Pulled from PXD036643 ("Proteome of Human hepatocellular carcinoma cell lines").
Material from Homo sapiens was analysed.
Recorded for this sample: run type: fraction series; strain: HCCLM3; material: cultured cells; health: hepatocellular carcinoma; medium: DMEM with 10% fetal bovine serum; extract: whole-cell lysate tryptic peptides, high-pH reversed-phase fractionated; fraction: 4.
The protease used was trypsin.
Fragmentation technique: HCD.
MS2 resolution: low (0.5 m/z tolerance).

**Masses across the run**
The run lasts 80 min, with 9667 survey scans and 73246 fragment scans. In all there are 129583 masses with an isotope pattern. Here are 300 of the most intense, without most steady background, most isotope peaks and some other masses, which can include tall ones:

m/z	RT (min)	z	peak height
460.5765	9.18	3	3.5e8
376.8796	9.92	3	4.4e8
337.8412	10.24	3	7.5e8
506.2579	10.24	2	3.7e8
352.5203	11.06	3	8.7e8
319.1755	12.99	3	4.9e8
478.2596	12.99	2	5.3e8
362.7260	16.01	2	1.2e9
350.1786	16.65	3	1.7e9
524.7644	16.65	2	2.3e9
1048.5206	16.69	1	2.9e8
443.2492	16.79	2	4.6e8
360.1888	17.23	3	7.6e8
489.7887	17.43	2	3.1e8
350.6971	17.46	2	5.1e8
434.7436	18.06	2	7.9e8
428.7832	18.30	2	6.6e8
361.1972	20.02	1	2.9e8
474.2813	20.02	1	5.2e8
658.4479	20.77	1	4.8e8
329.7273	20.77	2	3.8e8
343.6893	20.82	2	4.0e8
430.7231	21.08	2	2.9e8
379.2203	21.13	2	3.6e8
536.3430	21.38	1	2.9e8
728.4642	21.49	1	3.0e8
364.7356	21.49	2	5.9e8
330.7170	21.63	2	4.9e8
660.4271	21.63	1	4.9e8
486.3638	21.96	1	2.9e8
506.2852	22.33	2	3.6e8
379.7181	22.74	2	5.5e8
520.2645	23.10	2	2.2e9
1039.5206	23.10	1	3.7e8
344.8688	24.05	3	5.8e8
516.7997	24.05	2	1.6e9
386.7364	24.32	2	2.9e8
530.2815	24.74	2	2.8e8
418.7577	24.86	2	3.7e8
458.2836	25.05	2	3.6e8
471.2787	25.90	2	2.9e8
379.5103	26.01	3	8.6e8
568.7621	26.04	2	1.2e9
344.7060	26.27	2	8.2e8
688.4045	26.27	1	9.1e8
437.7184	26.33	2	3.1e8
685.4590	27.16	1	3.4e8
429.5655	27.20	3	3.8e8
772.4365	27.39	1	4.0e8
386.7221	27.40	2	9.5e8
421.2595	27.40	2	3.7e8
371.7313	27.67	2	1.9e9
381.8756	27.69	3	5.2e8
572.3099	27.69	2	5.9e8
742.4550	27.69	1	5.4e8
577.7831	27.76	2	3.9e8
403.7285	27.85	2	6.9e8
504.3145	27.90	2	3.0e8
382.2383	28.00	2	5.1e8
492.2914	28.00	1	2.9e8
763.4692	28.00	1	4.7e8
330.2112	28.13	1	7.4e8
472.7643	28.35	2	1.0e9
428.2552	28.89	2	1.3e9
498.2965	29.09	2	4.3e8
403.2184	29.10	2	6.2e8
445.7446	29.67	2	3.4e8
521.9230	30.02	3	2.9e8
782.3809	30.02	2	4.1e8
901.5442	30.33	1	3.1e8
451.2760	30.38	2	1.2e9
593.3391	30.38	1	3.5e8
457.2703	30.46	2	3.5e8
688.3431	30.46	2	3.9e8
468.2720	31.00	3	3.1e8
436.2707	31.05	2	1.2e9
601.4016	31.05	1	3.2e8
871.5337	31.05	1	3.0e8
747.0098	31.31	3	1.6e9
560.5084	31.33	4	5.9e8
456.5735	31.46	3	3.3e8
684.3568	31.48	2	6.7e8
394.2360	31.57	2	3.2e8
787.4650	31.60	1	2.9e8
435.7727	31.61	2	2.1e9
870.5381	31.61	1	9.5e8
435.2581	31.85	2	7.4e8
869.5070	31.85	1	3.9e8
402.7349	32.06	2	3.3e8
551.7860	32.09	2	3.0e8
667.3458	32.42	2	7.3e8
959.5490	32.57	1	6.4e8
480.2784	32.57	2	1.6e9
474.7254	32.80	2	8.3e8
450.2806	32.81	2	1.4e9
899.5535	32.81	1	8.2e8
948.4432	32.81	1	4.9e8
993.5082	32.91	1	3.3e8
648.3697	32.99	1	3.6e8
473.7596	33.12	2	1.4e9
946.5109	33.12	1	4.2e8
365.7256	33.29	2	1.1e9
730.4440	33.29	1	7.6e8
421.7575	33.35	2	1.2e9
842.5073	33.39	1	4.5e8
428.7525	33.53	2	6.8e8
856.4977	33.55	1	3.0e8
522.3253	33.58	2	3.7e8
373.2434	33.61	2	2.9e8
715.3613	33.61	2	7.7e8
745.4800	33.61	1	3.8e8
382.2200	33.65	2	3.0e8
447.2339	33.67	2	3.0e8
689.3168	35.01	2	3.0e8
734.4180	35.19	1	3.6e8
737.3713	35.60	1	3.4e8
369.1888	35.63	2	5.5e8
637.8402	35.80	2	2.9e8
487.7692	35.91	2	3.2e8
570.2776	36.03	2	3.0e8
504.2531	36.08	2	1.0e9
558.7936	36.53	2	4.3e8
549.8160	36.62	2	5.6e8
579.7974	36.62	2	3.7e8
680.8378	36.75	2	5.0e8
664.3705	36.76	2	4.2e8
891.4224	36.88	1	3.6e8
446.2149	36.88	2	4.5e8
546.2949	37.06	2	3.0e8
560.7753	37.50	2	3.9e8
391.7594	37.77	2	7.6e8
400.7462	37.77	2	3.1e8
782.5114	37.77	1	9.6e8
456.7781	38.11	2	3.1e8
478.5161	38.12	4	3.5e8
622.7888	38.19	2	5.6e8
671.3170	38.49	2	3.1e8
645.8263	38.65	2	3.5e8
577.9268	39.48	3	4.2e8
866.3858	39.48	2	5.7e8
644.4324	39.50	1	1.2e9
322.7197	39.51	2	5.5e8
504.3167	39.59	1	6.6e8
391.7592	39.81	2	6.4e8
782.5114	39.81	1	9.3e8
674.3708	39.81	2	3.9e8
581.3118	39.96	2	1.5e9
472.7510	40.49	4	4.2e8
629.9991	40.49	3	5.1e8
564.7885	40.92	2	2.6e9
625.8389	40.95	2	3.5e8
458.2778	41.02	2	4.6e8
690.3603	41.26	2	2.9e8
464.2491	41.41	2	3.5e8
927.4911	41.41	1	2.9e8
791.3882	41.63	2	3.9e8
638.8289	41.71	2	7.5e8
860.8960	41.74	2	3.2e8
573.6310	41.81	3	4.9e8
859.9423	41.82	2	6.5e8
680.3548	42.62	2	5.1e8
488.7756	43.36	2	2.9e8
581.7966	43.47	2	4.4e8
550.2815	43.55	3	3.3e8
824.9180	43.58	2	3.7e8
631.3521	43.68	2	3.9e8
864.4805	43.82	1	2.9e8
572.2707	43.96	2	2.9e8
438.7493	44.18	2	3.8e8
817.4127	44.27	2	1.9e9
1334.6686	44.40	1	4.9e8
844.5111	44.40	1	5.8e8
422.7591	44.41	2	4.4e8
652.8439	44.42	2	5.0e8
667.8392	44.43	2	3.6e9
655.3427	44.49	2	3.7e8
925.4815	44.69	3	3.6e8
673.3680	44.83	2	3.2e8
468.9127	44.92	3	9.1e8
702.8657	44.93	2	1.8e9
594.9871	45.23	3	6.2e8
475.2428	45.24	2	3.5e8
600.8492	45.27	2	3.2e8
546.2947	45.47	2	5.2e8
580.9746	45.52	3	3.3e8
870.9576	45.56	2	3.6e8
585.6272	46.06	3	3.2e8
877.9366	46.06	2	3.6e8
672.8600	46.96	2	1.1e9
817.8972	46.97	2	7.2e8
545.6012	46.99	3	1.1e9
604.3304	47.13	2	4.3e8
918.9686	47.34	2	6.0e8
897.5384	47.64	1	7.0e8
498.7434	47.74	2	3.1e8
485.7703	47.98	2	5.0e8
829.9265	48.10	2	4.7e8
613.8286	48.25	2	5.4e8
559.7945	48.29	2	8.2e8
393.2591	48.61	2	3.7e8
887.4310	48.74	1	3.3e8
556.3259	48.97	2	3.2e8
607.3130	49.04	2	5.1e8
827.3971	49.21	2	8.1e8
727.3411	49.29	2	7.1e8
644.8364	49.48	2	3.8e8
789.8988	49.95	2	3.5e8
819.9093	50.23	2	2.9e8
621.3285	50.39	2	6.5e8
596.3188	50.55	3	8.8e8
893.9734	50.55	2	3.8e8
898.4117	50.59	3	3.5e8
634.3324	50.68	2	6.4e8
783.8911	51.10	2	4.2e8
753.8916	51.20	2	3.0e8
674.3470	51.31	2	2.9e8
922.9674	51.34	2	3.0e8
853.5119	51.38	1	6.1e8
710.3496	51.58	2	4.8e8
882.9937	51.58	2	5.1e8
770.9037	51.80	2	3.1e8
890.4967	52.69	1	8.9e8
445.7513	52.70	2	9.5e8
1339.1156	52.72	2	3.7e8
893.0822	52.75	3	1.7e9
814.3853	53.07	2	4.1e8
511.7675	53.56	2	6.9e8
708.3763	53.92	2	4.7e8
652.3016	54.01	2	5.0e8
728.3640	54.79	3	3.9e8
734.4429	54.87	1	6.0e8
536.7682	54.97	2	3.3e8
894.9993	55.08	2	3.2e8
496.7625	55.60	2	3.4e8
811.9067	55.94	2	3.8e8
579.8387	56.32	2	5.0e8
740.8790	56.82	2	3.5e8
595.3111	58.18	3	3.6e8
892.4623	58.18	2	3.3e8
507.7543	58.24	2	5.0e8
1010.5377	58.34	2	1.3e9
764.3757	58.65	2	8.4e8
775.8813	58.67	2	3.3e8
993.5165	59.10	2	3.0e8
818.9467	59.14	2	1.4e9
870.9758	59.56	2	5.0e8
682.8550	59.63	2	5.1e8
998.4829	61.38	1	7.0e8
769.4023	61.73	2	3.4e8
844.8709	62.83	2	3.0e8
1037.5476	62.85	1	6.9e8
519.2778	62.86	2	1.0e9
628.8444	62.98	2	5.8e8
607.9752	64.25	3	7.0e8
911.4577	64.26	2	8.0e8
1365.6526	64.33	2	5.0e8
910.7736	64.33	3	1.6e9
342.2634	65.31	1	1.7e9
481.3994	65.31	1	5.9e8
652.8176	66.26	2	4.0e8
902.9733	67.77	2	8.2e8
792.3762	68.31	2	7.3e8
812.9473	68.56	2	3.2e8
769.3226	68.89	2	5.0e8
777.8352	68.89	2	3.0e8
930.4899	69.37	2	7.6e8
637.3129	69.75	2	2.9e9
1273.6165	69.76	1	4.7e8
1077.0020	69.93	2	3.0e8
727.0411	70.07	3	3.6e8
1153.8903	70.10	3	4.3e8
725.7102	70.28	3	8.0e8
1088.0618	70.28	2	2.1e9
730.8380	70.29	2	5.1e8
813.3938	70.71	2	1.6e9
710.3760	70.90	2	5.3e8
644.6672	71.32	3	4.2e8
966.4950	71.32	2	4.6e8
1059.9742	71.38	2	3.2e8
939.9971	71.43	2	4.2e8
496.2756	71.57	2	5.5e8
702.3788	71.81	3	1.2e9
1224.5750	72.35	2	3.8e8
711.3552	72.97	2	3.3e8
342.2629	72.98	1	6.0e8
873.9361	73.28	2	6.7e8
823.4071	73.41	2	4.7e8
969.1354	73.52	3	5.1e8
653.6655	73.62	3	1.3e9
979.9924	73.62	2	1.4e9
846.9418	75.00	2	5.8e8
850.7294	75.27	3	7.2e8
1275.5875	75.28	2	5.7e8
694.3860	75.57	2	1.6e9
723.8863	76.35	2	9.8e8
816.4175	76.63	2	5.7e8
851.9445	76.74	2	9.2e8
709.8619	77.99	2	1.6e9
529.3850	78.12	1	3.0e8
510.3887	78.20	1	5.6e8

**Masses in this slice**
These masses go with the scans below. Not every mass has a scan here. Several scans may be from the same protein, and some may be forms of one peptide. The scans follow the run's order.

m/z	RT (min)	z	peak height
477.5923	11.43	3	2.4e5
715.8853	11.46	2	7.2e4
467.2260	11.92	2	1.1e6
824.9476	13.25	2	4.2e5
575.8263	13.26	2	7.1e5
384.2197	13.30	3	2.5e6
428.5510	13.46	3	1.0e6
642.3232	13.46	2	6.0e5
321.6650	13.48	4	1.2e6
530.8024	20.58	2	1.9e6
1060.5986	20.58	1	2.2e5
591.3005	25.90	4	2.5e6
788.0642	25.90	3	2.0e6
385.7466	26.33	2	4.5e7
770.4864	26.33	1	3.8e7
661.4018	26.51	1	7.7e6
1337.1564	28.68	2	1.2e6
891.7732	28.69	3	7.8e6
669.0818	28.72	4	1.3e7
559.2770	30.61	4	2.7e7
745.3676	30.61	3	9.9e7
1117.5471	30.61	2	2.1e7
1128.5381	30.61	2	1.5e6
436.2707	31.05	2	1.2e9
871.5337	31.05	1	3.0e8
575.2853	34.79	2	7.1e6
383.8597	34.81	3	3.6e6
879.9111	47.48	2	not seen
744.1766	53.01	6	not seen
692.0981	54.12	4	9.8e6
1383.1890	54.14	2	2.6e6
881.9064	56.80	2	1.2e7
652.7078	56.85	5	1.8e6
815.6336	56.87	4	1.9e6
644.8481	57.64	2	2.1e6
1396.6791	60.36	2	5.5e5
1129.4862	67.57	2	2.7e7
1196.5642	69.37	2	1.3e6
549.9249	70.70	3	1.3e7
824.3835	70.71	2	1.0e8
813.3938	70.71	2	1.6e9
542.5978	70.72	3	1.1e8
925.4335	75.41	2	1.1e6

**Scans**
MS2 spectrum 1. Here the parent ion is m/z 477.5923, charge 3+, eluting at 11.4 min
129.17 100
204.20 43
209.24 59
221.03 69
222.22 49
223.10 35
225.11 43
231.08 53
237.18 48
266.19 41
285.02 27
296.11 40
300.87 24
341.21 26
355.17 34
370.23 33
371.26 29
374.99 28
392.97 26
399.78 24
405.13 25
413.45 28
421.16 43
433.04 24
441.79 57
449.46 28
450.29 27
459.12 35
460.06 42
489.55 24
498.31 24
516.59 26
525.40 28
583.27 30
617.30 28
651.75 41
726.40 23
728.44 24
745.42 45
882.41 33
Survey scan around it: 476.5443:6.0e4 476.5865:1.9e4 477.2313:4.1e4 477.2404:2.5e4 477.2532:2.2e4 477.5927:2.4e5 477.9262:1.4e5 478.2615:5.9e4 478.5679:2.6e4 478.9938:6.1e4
Annotation: {"y2": 204.20, "y3": 341.21, "y5": 617.30, "y6": 745.42, "y7": 882.41, "y7++": 441.79, "y8++": 498.31, "y10++": 583.27, "y11++": 651.75, "b2": 266.19, "y1-H2O": 129.17}
Best hit: KHVALHQEFHGK
Confidence in the match: 99%
Protein: Protein FMC1 homolog (FMC1, Q96HJ9)

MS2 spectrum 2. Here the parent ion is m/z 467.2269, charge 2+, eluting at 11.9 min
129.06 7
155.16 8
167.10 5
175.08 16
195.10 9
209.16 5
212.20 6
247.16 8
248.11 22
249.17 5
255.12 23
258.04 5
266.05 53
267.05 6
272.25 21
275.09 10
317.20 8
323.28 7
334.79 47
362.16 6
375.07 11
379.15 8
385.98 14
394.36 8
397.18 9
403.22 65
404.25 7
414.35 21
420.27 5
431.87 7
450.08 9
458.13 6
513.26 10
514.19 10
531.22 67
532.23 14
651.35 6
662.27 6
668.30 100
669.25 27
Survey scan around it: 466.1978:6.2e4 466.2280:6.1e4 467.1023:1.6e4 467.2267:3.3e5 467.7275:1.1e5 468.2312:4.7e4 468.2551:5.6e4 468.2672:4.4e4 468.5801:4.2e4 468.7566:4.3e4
Annotation: {"y1": 175.08, "y2": 272.25, "y3": 403.22, "y4": 531.22, "y5": 668.30, "y5++": 334.79, "y7++": 431.87, "b2": 129.06, "b6": 662.27, "y2-NH3": 255.12, "y5-NH3": 651.35, "b3-H2O": 248.11, "b5-H2O or y4-H2O": 513.26, "b5-NH3 or y4-NH3": 514.19, "y3 isotope": 404.25, "y4 isotope": 532.23, "y5 isotope": 669.25}
Best hit: AGHHQMPR
Confidence in the match: 99%
Protein: Protein transport protein Sec31A (SEC31A, O94979)

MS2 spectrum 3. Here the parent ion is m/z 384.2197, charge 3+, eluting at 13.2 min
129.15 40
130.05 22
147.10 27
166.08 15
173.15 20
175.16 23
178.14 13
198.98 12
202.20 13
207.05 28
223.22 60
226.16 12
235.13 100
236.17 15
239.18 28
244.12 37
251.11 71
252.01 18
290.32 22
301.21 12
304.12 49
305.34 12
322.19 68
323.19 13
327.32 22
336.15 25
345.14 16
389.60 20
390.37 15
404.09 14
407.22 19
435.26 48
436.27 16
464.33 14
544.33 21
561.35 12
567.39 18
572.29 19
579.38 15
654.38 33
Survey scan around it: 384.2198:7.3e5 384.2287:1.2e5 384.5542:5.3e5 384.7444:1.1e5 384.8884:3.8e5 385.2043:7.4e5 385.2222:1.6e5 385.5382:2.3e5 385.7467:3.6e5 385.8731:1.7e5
Annotation: {"y1": 147.10, "y2": 244.12, "y3": 345.14, "y3++": 173.15, "y5": 579.38, "y5++": 290.32, "b2": 251.11, "b3": 322.19, "b4": 435.26, "b5": 572.29, "y1-H2O": 129.15, "y2-H2O": 226.16, "b3-H2O": 304.12, "a2": 223.22, "b4 isotope": 436.27}
Best hit: HLALHPHTPK
Confidence in the match: 99%
Protein: TELO2-interacting protein 1 homolog (TTI1, O43156)

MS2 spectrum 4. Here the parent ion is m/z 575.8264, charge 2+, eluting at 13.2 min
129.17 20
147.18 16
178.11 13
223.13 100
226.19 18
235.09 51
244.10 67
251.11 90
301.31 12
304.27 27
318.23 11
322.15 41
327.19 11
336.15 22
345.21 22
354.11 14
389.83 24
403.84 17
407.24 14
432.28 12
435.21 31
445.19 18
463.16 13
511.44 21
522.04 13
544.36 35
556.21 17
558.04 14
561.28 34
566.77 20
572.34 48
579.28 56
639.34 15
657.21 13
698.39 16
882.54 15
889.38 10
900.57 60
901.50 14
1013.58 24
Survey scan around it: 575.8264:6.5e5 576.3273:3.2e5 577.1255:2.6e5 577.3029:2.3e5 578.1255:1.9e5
The same neutral mass as scan 3, at another charge and at about the same time. The peaks in common include scan 3's b2, b3, b4, b5, y1, y2, y3 and y5.
Annotation: {"y1": 147.18, "y2": 244.10, "y3": 345.21, "y5": 579.28, "y8": 900.57, "y9": 1013.58, "b2": 251.11, "b3": 322.15, "b4": 435.21, "b5": 572.34, "b7++": 403.84, "y1-H2O": 129.17, "y2-H2O": 226.19, "y3-H2O": 327.19, "y6-H2O": 698.39, "y8-H2O": 882.54, "b3-H2O": 304.27, "b8-H2O": 889.38, "a2": 223.13, "a4": 407.24, "precursor-H2O++": 566.77, "y8 isotope": 901.50}
Best hit: HLALHPHTPK
Confidence in the match: 99%
Protein: TELO2-interacting protein 1 homolog (TTI1, O43156)

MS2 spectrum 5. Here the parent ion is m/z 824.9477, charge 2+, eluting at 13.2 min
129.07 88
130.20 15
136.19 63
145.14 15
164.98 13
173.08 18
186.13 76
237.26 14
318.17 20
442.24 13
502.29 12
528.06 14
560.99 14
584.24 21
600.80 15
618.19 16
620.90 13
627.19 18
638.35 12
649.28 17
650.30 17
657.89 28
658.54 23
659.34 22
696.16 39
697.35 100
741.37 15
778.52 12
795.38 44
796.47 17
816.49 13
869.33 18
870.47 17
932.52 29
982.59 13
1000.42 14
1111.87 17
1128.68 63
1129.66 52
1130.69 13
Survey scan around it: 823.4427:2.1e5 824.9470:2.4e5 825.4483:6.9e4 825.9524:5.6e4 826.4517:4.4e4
Annotation: {"y4": 502.29, "y6": 658.54, "y7": 795.38, "y8": 932.52, "y10": 1128.68, "b2": 173.08, "b6": 618.19, "y1-H2O": 129.07, "y7-NH3": 778.52, "b3-H2O": 318.17, "a2": 145.14, "Y immonium": 136.19, "y7 isotope": 796.47, "y10 isotope": 1129.66}
Best hit: ATYGKPVHHGVNQLK
Confidence in the match: 99%
Protein: Large ribosomal subunit protein eL15 (RPL15, P61313)

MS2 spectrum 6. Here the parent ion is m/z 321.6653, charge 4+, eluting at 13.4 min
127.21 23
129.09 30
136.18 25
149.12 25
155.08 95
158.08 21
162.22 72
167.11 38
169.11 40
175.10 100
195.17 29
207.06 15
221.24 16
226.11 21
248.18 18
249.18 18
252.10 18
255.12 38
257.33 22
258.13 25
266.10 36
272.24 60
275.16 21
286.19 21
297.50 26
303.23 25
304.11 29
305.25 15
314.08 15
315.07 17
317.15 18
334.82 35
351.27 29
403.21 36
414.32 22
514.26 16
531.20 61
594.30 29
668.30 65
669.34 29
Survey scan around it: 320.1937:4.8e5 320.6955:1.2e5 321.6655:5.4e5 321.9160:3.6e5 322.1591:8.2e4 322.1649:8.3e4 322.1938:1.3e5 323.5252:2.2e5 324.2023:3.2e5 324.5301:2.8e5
Relative to scan 2, the neutral mass is about 350.19 Da heavier. Recurring here: that scan's y1, y2, y3, y4, y5 and y5++.
Annotation: {"y1": 175.10, "y2": 272.24, "y3": 403.21, "y4": 531.20, "y4++": 266.10, "y5": 668.30, "y5++": 334.82, "b2": 155.08, "b3": 252.10, "b4": 351.27, "y1-NH3": 158.08, "y2-NH3": 255.12, "y4-NH3": 514.26, "precursor-H2O++++": 317.15, "y5 isotope": 669.34}
Best hit: PGPVAGHHQMPR
Confidence in the match: 99%
Protein: Protein transport protein Sec31A (SEC31A, O94979)

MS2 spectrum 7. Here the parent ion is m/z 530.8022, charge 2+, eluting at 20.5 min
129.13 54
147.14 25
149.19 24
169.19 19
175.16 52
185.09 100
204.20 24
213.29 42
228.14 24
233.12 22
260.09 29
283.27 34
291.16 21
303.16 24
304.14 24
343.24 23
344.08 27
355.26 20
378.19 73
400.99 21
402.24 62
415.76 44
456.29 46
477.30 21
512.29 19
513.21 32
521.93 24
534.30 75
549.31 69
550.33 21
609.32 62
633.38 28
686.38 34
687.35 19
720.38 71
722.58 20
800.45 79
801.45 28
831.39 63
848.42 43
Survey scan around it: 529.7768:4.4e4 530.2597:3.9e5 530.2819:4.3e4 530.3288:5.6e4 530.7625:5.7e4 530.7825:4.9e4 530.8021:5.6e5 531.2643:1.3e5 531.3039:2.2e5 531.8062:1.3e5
Annotation: {"y1": 147.14, "y2": 204.20, "y3": 291.16, "y4": 378.19, "y5": 477.30, "y6": 534.30, "y7": 633.38, "y8": 720.38, "y9": 848.42, "b2": 213.29, "y1-H2O": 129.13, "a2": 185.09, "precursor-H2O++": 521.93}
Best hit: IVQSVGVSSGK
Confidence in the match: 99%
Protein: Apoptosis-inducing factor 1, mitochondrial (AIFM1, O95831)

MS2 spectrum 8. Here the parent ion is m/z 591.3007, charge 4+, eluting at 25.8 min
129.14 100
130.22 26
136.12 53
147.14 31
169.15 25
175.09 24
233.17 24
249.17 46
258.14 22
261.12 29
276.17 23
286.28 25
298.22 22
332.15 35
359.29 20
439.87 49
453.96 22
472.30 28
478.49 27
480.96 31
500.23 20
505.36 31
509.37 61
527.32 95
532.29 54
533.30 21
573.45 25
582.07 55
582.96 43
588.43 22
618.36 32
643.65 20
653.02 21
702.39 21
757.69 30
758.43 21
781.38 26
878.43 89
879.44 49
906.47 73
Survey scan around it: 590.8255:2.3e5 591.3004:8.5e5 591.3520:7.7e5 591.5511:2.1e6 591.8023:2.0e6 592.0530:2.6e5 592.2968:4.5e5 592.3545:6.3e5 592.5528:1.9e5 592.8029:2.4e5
Annotation: {"y1": 147.14, "y2": 276.17, "y4": 505.36, "y5": 618.36, "y6": 781.38, "y7": 878.43, "y7++": 439.87, "y10++": 653.02, "y11++": 702.39, "b6++": 359.29, "y1-H2O": 129.14, "y2-H2O": 258.14, "b4-NH3": 500.23, "y9++ or a5": 588.43, "Y immonium": 136.12, "y7 isotope": 879.44}
Best hit: KYKPVTNQVEC[Carbamidomethyl]HPYLTQEK
Confidence in the match: 99%
Protein: Aldo-keto reductase family 1 member B10 (AKR1B10, O60218) (or a close relative)

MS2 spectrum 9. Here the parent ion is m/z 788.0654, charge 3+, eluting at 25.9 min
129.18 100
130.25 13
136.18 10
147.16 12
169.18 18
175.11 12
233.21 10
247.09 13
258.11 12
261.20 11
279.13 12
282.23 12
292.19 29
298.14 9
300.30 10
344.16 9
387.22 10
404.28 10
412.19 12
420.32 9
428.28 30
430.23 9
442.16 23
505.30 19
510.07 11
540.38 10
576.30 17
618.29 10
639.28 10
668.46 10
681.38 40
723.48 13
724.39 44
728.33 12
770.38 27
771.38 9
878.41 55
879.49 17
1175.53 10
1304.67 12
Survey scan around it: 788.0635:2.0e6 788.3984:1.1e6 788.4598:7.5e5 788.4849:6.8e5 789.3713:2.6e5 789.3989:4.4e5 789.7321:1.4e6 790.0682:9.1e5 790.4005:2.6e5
The same neutral mass as scan 8, in a different charge state and at about the same time. Shared peaks include that scan's y1, y4, y5 and y7.
Annotation: {"y1": 147.16, "y3": 404.28, "y4": 505.30, "y5": 618.29, "y7": 878.41, "y9": 1175.53, "y10": 1304.67, "b2": 292.19, "b3": 420.32, "y1-H2O": 129.18, "y2-H2O": 258.11, "y3-NH3": 387.22, "Y immonium": 136.18, "y7 isotope": 879.49}
Best hit: KYKPVTNQVEC[Carbamidomethyl]HPYLTQEK
Confidence in the match: 99%
Protein: Aldo-keto reductase family 1 member B10 (AKR1B10, O60218) (or a close relative)

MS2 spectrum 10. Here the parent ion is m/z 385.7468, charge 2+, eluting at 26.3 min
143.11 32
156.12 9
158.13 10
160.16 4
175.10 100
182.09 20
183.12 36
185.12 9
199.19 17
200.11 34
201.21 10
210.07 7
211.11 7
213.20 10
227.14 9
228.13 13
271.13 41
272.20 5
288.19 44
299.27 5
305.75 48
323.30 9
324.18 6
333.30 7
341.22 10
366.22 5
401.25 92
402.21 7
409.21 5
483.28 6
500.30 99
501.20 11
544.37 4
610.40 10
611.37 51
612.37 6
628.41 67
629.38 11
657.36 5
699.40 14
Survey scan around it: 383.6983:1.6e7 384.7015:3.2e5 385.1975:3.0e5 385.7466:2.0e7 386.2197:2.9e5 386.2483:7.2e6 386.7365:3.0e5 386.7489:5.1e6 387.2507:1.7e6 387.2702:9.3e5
Annotation: {"y1": 175.10, "y2": 288.19, "y3": 401.25, "y4": 500.30, "y5": 628.41, "y6": 699.40, "b2": 143.11, "b3": 271.13, "y1-NH3": 158.13, "y5-H2O": 610.40, "y3 isotope": 402.21, "y4 isotope": 501.20, "y5 isotope": 629.38}
Best hit: AAQVLIR
Confidence in the match: 99%
Protein: Aldo-keto reductase family 1 member B10 (AKR1B10, O60218) (or a close relative)

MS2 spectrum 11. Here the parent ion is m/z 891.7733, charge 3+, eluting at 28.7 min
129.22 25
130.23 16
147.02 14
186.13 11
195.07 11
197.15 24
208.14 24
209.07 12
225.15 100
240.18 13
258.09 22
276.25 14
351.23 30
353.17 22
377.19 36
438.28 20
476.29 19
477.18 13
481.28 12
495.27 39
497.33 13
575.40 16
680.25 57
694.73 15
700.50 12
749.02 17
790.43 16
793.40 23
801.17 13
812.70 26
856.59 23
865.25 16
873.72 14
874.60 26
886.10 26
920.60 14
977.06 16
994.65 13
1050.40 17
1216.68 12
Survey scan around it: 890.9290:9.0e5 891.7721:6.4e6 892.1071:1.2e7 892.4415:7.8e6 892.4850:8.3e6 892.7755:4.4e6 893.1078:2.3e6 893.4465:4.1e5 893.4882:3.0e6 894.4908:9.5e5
Annotation: {"y1": 147.02, "y2": 276.25, "y3": 377.19, "y4": 476.29, "y5": 575.40, "y7": 790.43, "b2": 225.15, "b3": 353.17, "b5": 481.28, "b14++": 812.70, "b18+++": 700.50, "y2-H2O": 258.09, "b17-H2O++": 977.06, "a2": 197.15, "b18++ or y9": 1050.40}
Best hit: SHQGAEQQQQQHHVFISQVVTEK
Confidence in the match: 99%
Protein: Protein transport protein Sec31A (SEC31A, O94979)

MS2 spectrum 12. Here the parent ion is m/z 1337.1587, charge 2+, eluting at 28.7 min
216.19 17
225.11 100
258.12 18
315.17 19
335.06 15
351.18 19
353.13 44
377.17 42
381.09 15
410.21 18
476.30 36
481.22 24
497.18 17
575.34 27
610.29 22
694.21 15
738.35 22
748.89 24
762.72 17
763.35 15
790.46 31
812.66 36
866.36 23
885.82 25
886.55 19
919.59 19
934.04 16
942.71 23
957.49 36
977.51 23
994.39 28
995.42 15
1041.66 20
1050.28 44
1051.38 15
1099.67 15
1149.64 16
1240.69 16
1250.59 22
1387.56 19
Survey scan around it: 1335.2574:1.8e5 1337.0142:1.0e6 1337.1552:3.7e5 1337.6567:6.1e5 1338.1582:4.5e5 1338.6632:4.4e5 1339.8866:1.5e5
The same neutral mass as scan 11, in a different charge state and at about the same time. Shared peaks include that scan's b2, b3, b5, b14++, y3, y4, y5 and y7.
Annotation: {"y3": 377.17, "y4": 476.30, "y5": 575.34, "y7": 790.46, "y10": 1149.64, "b2": 225.11, "b3": 353.13, "b4": 410.21, "b5": 481.22, "b6": 610.29, "b7": 738.35, "b8": 866.36, "b9": 994.39, "b11": 1250.59, "b12": 1387.56, "b14++": 812.66, "b18++": 1050.28, "b19++": 1099.67, "y2-H2O": 258.12, "b3-H2O": 335.06, "b9 isotope": 995.42}
Best hit: SHQGAEQQQQQHHVFISQVVTEK
Confidence in the match: 99%
Protein: Protein transport protein Sec31A (SEC31A, O94979)

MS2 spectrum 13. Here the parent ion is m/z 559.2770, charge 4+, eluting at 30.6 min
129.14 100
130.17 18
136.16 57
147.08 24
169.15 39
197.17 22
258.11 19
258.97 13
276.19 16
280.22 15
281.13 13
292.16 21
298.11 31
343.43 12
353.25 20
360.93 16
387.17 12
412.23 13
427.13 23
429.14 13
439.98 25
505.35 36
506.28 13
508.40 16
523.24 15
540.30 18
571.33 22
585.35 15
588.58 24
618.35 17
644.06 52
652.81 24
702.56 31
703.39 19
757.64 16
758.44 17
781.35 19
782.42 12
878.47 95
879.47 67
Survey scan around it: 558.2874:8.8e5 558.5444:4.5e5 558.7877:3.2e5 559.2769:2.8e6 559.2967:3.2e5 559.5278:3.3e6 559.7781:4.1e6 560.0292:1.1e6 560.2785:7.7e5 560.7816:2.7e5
Compared with scan 8, this peptide measures about 128.09 Da lighter. Recurring here: scan 8's y2, y4, y5, y6, y7, y7++, y10++ and y11++.
Annotation: {"y1": 147.08, "y2": 276.19, "y4": 505.35, "y5": 618.35, "y6": 781.35, "y7": 878.47, "y7++": 439.98, "y8++": 508.40, "y9++": 588.58, "y10++": 652.81, "y11++": 702.56, "b2": 292.16, "y1-H2O": 129.14, "y2-H2O": 258.11, "y3-NH3": 387.17, "b5-H2O": 571.33, "Y immonium": 136.16, "y4 isotope": 506.28, "y7 isotope": 879.47}
Best hit: YKPVTNQVEC[Carbamidomethyl]HPYLTQEK
Confidence in the match: 99%
Protein: Aldo-keto reductase family 1 member B10 (AKR1B10, O60218) (or a close relative)

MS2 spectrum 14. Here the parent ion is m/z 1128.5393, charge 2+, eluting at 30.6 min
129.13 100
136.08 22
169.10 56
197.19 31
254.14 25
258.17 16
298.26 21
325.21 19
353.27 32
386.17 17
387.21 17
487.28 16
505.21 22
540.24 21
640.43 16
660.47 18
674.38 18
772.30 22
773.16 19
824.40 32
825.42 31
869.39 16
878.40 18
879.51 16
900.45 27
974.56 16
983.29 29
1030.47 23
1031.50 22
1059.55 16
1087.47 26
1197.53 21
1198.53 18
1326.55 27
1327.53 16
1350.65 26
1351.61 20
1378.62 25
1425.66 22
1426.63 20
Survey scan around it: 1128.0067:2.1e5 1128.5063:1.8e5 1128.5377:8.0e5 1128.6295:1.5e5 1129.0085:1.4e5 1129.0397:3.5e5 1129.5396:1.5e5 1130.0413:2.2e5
Annotation: {"y2": 298.26, "y5": 640.43, "y7": 900.45, "y9": 1197.53, "y10": 1326.55, "y11": 1425.66, "y16++": 983.29, "b9": 1059.55, "y1-H2O": 129.13, "y9 isotope": 1198.53, "y10 isotope": 1327.53, "y11 isotope": 1426.63}
Best hit: YKPVTNQVEC[Carbamidomethyl]HPYLTQEK and a sodium ion in place of a proton (+21.982 Da), position not fixed by the fragments
Confidence in the match: 40%
Protein: Aldo-keto reductase family 1 member B10 (AKR1B10, O60218) (or a close relative), if the peptide is right

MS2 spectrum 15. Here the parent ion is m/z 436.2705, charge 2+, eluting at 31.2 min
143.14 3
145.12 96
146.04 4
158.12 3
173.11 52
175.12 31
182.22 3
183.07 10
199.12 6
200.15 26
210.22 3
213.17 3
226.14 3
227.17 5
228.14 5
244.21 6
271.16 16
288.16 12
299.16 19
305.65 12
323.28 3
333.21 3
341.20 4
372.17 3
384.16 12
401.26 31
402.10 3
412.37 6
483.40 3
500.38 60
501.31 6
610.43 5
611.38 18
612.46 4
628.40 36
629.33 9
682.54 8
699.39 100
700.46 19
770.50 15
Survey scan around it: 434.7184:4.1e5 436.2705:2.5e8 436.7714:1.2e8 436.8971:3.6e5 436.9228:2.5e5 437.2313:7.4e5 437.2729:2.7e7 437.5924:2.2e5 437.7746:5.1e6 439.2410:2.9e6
Relative to scan 10, the neutral mass is about 101.05 Da heavier. The peaks in common include that scan's y1, y2, y3, y4, y5 and y6. Shifted by that mass: that scan's b2 to 244.21 (b3 here), b3 to 372.17 (b4 here).
Annotation: {"y1": 175.12, "y2": 288.16, "y3": 401.26, "y4": 500.38, "y5": 628.40, "y6": 699.39, "y7": 770.50, "b2": 173.11, "b3": 244.21, "b4": 372.17, "y1-NH3": 158.12, "y2-NH3": 271.16, "y3-NH3": 384.16, "y4-NH3": 483.40, "y5-H2O": 610.43, "y5-NH3": 611.38, "b3-H2O": 226.14, "a2": 145.12, "y3 isotope": 402.10, "y4 isotope": 501.31, "y5-NH3 isotope": 612.46, "y5 isotope": 629.33, "y6 isotope": 700.46}
Best hit: TAAQVLIR
Confidence in the match: 99%
Protein: Aldo-keto reductase family 1 member B10 (AKR1B10, O60218)

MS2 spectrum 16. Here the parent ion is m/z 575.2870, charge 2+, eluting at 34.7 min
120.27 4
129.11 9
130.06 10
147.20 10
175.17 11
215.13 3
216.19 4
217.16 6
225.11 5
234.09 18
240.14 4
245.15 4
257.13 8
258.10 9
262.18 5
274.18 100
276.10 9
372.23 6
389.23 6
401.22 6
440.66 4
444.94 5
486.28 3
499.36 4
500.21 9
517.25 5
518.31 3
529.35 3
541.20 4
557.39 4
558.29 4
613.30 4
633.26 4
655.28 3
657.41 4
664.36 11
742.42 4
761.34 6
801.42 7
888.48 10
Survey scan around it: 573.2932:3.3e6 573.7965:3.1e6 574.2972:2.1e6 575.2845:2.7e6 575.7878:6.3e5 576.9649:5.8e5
Annotation: {"y1": 147.20, "y2": 276.10, "y3": 389.23, "y4": 517.25, "y5": 664.36, "y6": 801.42, "y6++": 401.22, "y7": 888.48, "b2": 262.18, "b4": 486.28, "b5": 633.26, "b6": 761.34, "y1-H2O": 129.11, "y1-NH3": 130.06, "y2-H2O": 258.10, "y3-NH3": 372.23, "y4-H2O": 499.36, "y4-NH3": 500.21, "b2-NH3": 245.15, "a2": 234.09}
Best hit: NFSHFQIEK
Confidence in the match: 99%
Protein: Aldo-keto reductase family 1 member B10 (AKR1B10, O60218)

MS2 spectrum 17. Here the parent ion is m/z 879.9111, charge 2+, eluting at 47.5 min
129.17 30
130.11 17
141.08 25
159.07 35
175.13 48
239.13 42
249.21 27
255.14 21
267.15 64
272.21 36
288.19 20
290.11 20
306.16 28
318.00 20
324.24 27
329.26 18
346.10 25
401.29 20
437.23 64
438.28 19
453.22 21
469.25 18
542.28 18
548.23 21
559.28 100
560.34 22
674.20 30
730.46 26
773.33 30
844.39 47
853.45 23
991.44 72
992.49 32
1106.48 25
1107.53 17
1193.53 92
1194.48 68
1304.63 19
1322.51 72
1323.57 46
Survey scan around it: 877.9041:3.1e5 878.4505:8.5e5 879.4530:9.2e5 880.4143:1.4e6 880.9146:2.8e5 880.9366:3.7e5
Annotation: {"y1": 175.13, "y3": 346.10, "y5": 559.28, "y6": 674.20, "y7": 773.33, "y8": 844.39, "y9": 991.44, "y10": 1106.48, "y11": 1193.53, "y12": 1322.51, "y13++": 730.46, "b3": 437.23, "y5-NH3": 542.28, "y12-H2O": 1304.63, "b4-H2O": 548.23, "a2": 272.21, "W immonium": 159.07, "b3 isotope": 438.28, "y5 isotope": 560.34, "y9 isotope": 992.49, "y10 isotope": 1107.53, "y11 isotope": 1194.48, "y12 isotope": 1323.57}
Best hit: LWHESDFAVDNVGNR
Confidence in the match: 99%
Protein: Isoform 2 of G patch domain-containing protein 2 (GPATCH2, Q9NW75-2) (or a close relative)

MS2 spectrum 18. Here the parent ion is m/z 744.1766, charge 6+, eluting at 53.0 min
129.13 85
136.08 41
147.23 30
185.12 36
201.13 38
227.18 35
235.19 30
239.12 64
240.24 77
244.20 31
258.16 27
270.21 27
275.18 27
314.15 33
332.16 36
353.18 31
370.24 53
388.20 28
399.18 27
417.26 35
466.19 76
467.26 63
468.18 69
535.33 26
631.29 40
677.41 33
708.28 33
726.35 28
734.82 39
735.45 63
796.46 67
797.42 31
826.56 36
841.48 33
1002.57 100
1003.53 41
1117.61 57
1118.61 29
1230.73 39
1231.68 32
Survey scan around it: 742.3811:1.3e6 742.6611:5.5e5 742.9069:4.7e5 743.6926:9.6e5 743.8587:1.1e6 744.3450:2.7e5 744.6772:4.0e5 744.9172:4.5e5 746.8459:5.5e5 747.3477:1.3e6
Annotation: {"y3++": 185.12, "y4": 466.19, "y7": 841.48, "y14++": 826.56, "b2": 270.21, "b7": 796.46, "b7++": 399.18, "a3": 370.24, "Y immonium": 136.08, "b7 isotope": 797.42}
Best hit: IRQPSVDLTDDDQTSSVPHSAISDIMSSDQETYSC[Carbamidomethyl]KPHGR
Confidence in the match: 60%
Protein: Centrosomal protein of 170 kDa (CEP170, Q5SW79), if the peptide is right

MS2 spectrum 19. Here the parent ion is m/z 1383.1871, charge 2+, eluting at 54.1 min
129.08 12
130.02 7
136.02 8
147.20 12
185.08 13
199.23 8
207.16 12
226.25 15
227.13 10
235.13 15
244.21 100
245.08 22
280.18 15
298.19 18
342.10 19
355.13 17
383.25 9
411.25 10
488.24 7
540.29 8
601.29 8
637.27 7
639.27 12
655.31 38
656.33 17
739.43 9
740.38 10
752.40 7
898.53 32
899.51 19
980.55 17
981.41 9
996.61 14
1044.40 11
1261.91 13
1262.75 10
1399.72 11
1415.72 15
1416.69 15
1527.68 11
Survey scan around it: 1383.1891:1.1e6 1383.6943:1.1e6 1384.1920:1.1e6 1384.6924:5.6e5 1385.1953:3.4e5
Annotation: {"y1": 147.20, "y2": 244.21, "y4": 488.24, "y5": 601.29, "y8": 898.53, "b2": 235.13, "b10": 1044.40, "b23++": 1261.91, "y1-H2O": 129.08, "y2-H2O": 226.25, "y9-NH3": 996.61, "b12-H2O++": 655.31, "a2": 207.16, "Y immonium": 136.02, "y8 isotope": 899.51}
Best hit: AYSPLGSPDRPWAKPEDPSLLEDPK
Confidence in the match: 90%
Protein: Aldo-keto reductase family 1 member B10 (AKR1B10, O60218) (or a close relative)

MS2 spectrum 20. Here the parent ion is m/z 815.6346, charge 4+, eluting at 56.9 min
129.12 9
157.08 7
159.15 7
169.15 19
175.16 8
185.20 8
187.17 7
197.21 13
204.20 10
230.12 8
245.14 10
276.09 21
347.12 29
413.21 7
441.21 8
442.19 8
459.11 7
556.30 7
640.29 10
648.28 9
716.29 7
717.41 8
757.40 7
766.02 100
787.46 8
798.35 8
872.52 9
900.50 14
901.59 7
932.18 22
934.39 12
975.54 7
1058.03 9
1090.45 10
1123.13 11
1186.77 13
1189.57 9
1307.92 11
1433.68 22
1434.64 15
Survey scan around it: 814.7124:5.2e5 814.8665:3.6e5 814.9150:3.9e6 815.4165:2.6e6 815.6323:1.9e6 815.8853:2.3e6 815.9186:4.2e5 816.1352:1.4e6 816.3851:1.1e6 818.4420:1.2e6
Annotation: {"y1": 175.16, "y5": 640.29, "y7": 900.50, "y14++": 932.18, "y16++": 1058.03, "y18++": 1186.77, "y20++": 1307.92, "y22+++": 934.39, "b2": 276.09, "b3": 347.12, "b19+++": 787.46, "y1-H2O": 157.08, "b4-H2O": 442.19, "y7 isotope": 901.59}
Best hit: C[Carbamidomethyl]DAISVLEKEHDYRDEHFDFIQSHIR
Confidence in the match: 90%
Protein: Cytoplasmic dynein 1 light intermediate chain 1 (DYNC1LI1, Q9Y6G9)

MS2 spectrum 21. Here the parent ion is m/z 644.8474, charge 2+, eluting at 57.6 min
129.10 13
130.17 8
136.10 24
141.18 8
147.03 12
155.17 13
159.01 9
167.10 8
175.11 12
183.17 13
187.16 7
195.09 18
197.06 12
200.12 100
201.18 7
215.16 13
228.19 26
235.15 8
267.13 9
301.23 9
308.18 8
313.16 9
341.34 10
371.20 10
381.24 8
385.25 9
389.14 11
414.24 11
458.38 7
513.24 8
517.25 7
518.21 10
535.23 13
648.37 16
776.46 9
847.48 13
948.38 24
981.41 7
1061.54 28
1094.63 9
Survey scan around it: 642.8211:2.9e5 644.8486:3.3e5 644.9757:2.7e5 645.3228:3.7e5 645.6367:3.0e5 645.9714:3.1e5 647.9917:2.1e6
Annotation: {"y1": 147.03, "y4": 535.23, "y5": 648.37, "y6": 776.46, "y7": 847.48, "y8": 948.38, "y9": 1061.54, "b2": 228.19, "b3": 341.34, "b5": 513.24, "y1-H2O": 129.10, "y4-H2O": 517.25, "y4-NH3": 518.21, "a2": 200.12, "a3": 313.16, "a4": 414.24, "y3-H2O or y6++": 389.14}
Best hit: NILTAQLQEMK
Confidence in the match: 99%
Protein: Golgin subfamily A member 1 (GOLGA1, Q92805)

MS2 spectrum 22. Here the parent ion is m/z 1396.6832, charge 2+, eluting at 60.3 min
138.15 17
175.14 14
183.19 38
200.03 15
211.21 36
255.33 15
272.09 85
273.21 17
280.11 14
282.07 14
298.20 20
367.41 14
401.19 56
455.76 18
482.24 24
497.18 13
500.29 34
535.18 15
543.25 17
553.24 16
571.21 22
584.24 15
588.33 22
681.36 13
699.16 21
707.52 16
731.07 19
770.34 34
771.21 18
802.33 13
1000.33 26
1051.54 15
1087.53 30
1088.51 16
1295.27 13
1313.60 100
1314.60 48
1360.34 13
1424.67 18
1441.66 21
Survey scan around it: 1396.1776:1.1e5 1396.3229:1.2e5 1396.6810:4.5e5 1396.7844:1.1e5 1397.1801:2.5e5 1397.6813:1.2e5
Annotation: {"y1": 175.14, "y3": 401.19, "y8": 802.33, "y10": 1000.33, "y11": 1087.53, "y13": 1313.60, "y14": 1441.66, "y14-NH3": 1424.67, "b2-H2O": 282.07, "b10-H2O": 1051.54, "a4": 482.24, "y2 or a2": 272.09, "y11 isotope": 1088.51, "y13 isotope": 1314.60}
Best hit: WIPLSSDAQAPLAQPESPTASAGDEPR with an M+1 precursor
Confidence in the match: 90%
Protein: OTU domain-containing protein 7B (OTUD7B, Q6GQQ9)

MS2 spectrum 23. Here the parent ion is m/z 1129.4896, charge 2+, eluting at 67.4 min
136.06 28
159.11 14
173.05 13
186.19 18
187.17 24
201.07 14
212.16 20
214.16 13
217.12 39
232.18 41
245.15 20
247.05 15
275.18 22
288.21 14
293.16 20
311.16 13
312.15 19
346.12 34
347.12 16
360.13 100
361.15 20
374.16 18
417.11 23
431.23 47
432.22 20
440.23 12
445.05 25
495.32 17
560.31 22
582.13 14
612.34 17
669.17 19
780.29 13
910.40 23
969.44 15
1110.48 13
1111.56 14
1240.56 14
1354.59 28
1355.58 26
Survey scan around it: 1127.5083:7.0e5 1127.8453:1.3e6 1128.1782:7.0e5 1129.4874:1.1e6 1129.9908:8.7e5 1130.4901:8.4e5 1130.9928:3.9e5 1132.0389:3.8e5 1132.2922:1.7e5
Annotation: {"y2": 311.16, "b2": 232.18, "b3": 346.12, "b4": 445.05, "b10": 1111.56, "b11": 1240.56, "y2-H2O": 293.16, "b2-H2O": 214.16, "b6-H2O": 669.17, "a4": 417.11, "Y immonium": 136.06}
Best hit: AC[Carbamidomethyl]NVLQ[Deamidated]SSHLEDYPFNAEY
Confidence in the match: 35%
Other contenders: AC[Carbamidomethyl]NVLQSSHLEDYPFN[Deamidated]AEY (confidence 25%); AC[Carbamidomethyl]NVLQSSHLEDYPFNAEY with an M+1 precursor (confidence 10%); AC[Carbamidomethyl]N[Deamidated]VLQSSHLEDYPFNAEY (confidence 10%)
Protein: Aldo-keto reductase family 1 member B10 (AKR1B10, O60218), if the peptide is right

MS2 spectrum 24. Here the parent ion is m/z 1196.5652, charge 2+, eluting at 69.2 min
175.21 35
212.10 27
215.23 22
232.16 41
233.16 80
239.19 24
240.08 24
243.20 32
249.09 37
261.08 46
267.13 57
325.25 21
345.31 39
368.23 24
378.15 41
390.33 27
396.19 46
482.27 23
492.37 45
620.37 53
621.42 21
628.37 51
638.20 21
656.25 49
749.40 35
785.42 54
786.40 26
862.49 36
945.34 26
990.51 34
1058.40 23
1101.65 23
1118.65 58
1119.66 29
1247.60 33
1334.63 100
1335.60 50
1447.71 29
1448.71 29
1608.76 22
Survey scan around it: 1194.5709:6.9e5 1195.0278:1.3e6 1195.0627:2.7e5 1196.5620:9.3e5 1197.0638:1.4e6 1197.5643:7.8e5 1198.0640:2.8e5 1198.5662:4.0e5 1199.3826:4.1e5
Annotation: {"y1": 175.21, "y2": 232.16, "y3": 345.31, "y4": 492.37, "y5": 620.37, "y6": 749.40, "y7": 862.49, "y8": 990.51, "y9": 1118.65, "y10": 1247.60, "y11": 1334.63, "y12": 1447.71, "b2": 261.08, "b3": 390.33, "b5": 656.25, "b6": 785.42, "b7": 945.34, "b8": 1058.40, "y2-NH3": 215.23, "y9-NH3": 1101.65, "b2-H2O": 243.20, "b5-H2O": 638.20, "a2": 233.16, "a5": 628.37, "y5 isotope": 621.42, "b6 isotope": 786.40, "y9 isotope": 1119.66, "y11 isotope": 1335.60, "y12 isotope": 1448.71}
Best hit: FLEEHEC[Carbamidomethyl]LSEQQLEQFLGR
Confidence in the match: 99%
Protein: Potassium channel subfamily K member 1 (KCNK1, O00180)

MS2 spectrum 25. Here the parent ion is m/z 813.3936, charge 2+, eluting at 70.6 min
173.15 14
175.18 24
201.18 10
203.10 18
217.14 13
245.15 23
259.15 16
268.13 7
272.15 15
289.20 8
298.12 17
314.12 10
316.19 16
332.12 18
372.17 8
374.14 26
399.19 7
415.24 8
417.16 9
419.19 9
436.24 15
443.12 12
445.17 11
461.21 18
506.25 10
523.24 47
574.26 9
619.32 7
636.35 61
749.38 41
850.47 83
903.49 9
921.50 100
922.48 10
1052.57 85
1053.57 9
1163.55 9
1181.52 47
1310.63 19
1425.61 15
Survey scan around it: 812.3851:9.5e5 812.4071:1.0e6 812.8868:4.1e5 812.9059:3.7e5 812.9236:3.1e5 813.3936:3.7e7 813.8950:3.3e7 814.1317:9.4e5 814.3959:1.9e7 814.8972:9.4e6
Annotation: {"y1": 175.18, "y2": 289.20, "y3": 436.24, "y4": 523.24, "y5": 636.35, "y6": 749.38, "y7": 850.47, "y8": 921.50, "y8++": 461.21, "y9": 1052.57, "y10": 1181.52, "y11": 1310.63, "y12": 1425.61, "b2": 201.18, "b3": 316.19, "b4": 445.17, "b5": 574.26, "y2-NH3": 272.15, "y3-NH3": 419.19, "y4-NH3": 506.25, "y5-NH3": 619.32, "y8-H2O": 903.49, "y10-H2O": 1163.55, "b3-H2O": 298.12, "a2": 173.15, "a4": 417.16, "y8 isotope": 922.48, "y9 isotope": 1053.57}
Best hit: LSDEEMATILSFNR
Confidence in the match: 99%
Protein: Aldo-keto reductase family 1 member B10 (AKR1B10, O60218) (or a close relative)

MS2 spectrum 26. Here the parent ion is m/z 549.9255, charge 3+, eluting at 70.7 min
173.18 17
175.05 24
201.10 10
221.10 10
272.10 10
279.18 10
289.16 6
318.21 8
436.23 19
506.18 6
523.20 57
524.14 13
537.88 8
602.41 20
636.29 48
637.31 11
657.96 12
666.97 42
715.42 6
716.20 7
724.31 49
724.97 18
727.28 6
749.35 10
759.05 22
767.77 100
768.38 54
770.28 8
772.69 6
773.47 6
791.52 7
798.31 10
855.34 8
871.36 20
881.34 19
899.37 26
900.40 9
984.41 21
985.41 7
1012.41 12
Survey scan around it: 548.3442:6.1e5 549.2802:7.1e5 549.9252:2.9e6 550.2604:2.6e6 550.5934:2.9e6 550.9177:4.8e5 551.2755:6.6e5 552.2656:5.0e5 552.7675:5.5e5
Against scan 25, this peptide measures about 21.98 Da heavier. Shared peaks include scan 25's b2, y1, y2, y3, y4, y5 and y6.
Annotation: {"y1": 175.05, "y2": 289.16, "y3": 436.23, "y4": 523.20, "y5": 636.29, "y6": 749.35, "y10++": 602.41, "y11++": 666.97, "y12++": 724.31, "y13++": 767.77, "b2": 201.10, "b6": 727.28, "b7": 798.31, "b8": 899.37, "b9": 1012.41, "y2-NH3": 272.10, "y4-NH3": 506.18, "y11-H2O++": 657.96, "y12-H2O++": 715.42, "y13-H2O++": 759.05, "b8-H2O": 881.34, "a2": 173.18, "y4 isotope": 524.14, "y5 isotope": 637.31, "b8 isotope": 900.40}
Best hit: LSDEEMATILSFNR with a sodium ion in place of a proton (+21.982 Da); the site is not settled
Confidence in the match: 90%
Protein: Aldo-keto reductase family 1 member B10 (AKR1B10, O60218) (or a close relative)

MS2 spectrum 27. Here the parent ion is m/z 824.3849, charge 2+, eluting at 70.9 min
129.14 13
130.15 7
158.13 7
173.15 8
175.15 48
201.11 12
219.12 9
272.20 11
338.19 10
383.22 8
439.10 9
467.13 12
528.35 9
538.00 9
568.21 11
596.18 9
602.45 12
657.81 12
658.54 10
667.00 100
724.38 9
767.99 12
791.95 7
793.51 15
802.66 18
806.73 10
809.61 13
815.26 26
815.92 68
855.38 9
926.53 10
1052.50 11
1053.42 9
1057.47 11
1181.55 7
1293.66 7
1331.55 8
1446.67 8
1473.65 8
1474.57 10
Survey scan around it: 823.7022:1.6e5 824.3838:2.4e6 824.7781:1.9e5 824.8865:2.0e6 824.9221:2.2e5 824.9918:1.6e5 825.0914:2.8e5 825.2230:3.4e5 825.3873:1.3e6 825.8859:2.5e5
Annotation: {"y1": 175.15, "y9": 1052.50, "y10": 1181.55, "y12++": 724.38, "y13++": 767.99, "b2": 201.11, "b3": 338.19, "b4": 467.13, "b5": 596.18, "b13": 1473.65, "y1-NH3": 158.13, "y2-NH3": 272.20, "y11-NH3": 1293.66, "a2": 173.15, "a4": 439.10, "a5": 568.21, "precursor-H2O++": 815.26, "y9 isotope": 1053.42}
Best hit: LSDEEMATILSFNR + a sodium ion in place of a proton (+21.982 Da) (site open)
Confidence in the match: 40%
Protein: Aldo-keto reductase family 1 member B10 (AKR1B10, O60218) (or a close relative), if the peptide is right

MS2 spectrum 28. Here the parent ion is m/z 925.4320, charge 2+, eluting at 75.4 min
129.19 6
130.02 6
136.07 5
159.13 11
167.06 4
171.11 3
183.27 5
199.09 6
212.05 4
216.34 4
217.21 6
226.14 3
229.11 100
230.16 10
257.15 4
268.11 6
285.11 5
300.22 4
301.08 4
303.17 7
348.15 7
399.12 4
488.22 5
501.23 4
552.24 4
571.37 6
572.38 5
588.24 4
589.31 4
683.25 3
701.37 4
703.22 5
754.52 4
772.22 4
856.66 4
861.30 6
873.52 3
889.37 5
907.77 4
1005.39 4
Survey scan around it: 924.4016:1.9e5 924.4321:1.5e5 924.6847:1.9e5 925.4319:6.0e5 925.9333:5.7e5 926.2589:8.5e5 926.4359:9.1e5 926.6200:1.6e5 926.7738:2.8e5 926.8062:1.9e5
Annotation: {"y2": 229.11, "b4": 303.17, "b6": 501.23, "b7": 588.24, "b11": 1005.39, "b4-H2O": 285.11, "b8-H2O": 701.37, "b9-H2O": 772.22, "W immonium": 159.13}
Best hit: SGGTPTSMATNWTSEIPL
Confidence in the match: 90%
Protein: Isoform 2 of G patch domain-containing protein 2 (GPATCH2, Q9NW75-2)

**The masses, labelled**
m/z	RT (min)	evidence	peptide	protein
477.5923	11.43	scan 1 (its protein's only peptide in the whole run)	KHVALHQEFHGK	FMC1 (rests on one peptide)
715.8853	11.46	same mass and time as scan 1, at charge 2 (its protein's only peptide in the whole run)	KHVALHQEFHGK	FMC1 (rests on one peptide)
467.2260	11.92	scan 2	AGHHQMPR	SEC31A
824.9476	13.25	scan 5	ATYGKPVHHGVNQLK	RPL15
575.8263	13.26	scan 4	HLALHPHTPK	TTI1
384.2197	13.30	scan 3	HLALHPHTPK	TTI1
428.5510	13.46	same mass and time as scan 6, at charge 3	PGPVAGHHQMPR	SEC31A
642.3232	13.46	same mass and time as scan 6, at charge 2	PGPVAGHHQMPR	SEC31A
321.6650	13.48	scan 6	PGPVAGHHQMPR	SEC31A
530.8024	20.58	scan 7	IVQSVGVSSGK	AIFM1
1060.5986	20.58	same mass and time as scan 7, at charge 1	IVQSVGVSSGK	AIFM1
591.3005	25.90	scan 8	KYKPVTNQVEC[Carbamidomethyl]HPYLTQEK	AKR1B10 (or a close relative)
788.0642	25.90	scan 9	KYKPVTNQVEC[Carbamidomethyl]HPYLTQEK	AKR1B10 (or a close relative)
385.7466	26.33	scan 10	AAQVLIR	AKR1B10 (or a close relative)
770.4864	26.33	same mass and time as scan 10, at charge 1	AAQVLIR	AKR1B10 (or a close relative)
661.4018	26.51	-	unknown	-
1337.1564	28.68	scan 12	SHQGAEQQQQQHHVFISQVVTEK	SEC31A
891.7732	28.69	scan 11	SHQGAEQQQQQHHVFISQVVTEK	SEC31A
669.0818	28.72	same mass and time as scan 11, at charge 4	SHQGAEQQQQQHHVFISQVVTEK	SEC31A
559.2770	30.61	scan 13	YKPVTNQVEC[Carbamidomethyl]HPYLTQEK	AKR1B10 (or a close relative)
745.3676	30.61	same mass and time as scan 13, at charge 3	YKPVTNQVEC[Carbamidomethyl]HPYLTQEK	AKR1B10 (or a close relative)
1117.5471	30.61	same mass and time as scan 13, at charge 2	YKPVTNQVEC[Carbamidomethyl]HPYLTQEK	AKR1B10 (or a close relative)
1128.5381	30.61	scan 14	YKPVTNQVEC[Carbamidomethyl]HPYLTQEK and a sodium ion in place of a proton (+21.982 Da), position not fixed by the fragments (only a guess)	AKR1B10 (or a close relative), if the peptide is right
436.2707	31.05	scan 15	TAAQVLIR	AKR1B10
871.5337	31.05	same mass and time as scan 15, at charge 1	TAAQVLIR	AKR1B10
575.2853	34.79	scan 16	NFSHFQIEK	AKR1B10
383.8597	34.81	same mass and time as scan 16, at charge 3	NFSHFQIEK	AKR1B10
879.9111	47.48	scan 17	LWHESDFAVDNVGNR	GPATCH2 (or a close relative)
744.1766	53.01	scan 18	IRQPSVDLTDDDQTSSVPHSAISDIMSSDQETYSC[Carbamidomethyl]KPHGR (uncertain)	CEP170, if the peptide is right
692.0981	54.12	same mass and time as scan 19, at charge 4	AYSPLGSPDRPWAKPEDPSLLEDPK	AKR1B10 (or a close relative)
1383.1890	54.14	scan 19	AYSPLGSPDRPWAKPEDPSLLEDPK	AKR1B10 (or a close relative)
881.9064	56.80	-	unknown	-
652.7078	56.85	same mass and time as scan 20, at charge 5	C[Carbamidomethyl]DAISVLEKEHDYRDEHFDFIQSHIR	DYNC1LI1
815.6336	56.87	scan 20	C[Carbamidomethyl]DAISVLEKEHDYRDEHFDFIQSHIR	DYNC1LI1
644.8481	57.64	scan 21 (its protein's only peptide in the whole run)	NILTAQLQEMK	GOLGA1 (rests on one peptide)
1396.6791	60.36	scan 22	WIPLSSDAQAPLAQPESPTASAGDEPR with an M+1 precursor	OTUD7B
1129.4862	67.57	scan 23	AC[Carbamidomethyl]NVLQ[Deamidated]SSHLEDYPFNAEY (only a guess)	AKR1B10, if the peptide is right
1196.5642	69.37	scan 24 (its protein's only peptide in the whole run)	FLEEHEC[Carbamidomethyl]LSEQQLEQFLGR	KCNK1 (rests on one peptide)
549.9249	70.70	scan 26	LSDEEMATILSFNR and a sodium ion in place of a proton (+21.982 Da), position not fixed by the fragments	AKR1B10 (or a close relative)
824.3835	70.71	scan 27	LSDEEMATILSFNR, carrying a sodium ion in place of a proton (+21.982 Da) at an undetermined site (only a guess)	AKR1B10 (or a close relative), if the peptide is right
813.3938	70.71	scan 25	LSDEEMATILSFNR	AKR1B10 (or a close relative)
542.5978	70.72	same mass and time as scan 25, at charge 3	LSDEEMATILSFNR	AKR1B10 (or a close relative)
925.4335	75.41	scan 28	SGGTPTSMATNWTSEIPL	GPATCH2

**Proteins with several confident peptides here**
- Scans 2, 6, 11 and 12: 3 peptides of Protein transport protein Sec31A (SEC31A, O94979). These scans cover residues 414-436 and 814-825 of its 1220 residues.
- Scans 8, 9, 10, 13, 15, 16, 19, 25 and 26: 7 peptides of Aldo-keto reductase family 1 member B10 (AKR1B10, O60218). These scans cover residues 161-169, 177-195, 209-233, 244-251 and 281-294 of its 316 residues. 5 of the peptides could also come from a close relative. Scans 14, 23 and 27 may belong here too.
- Scans 17 and 28: 2 peptides of Isoform 2 of G patch domain-containing protein 2 (GPATCH2, Q9NW75-2). These scans cover residues 142-156 and 359-376 of its 376 residues. 1 of the peptides could also come from a close relative.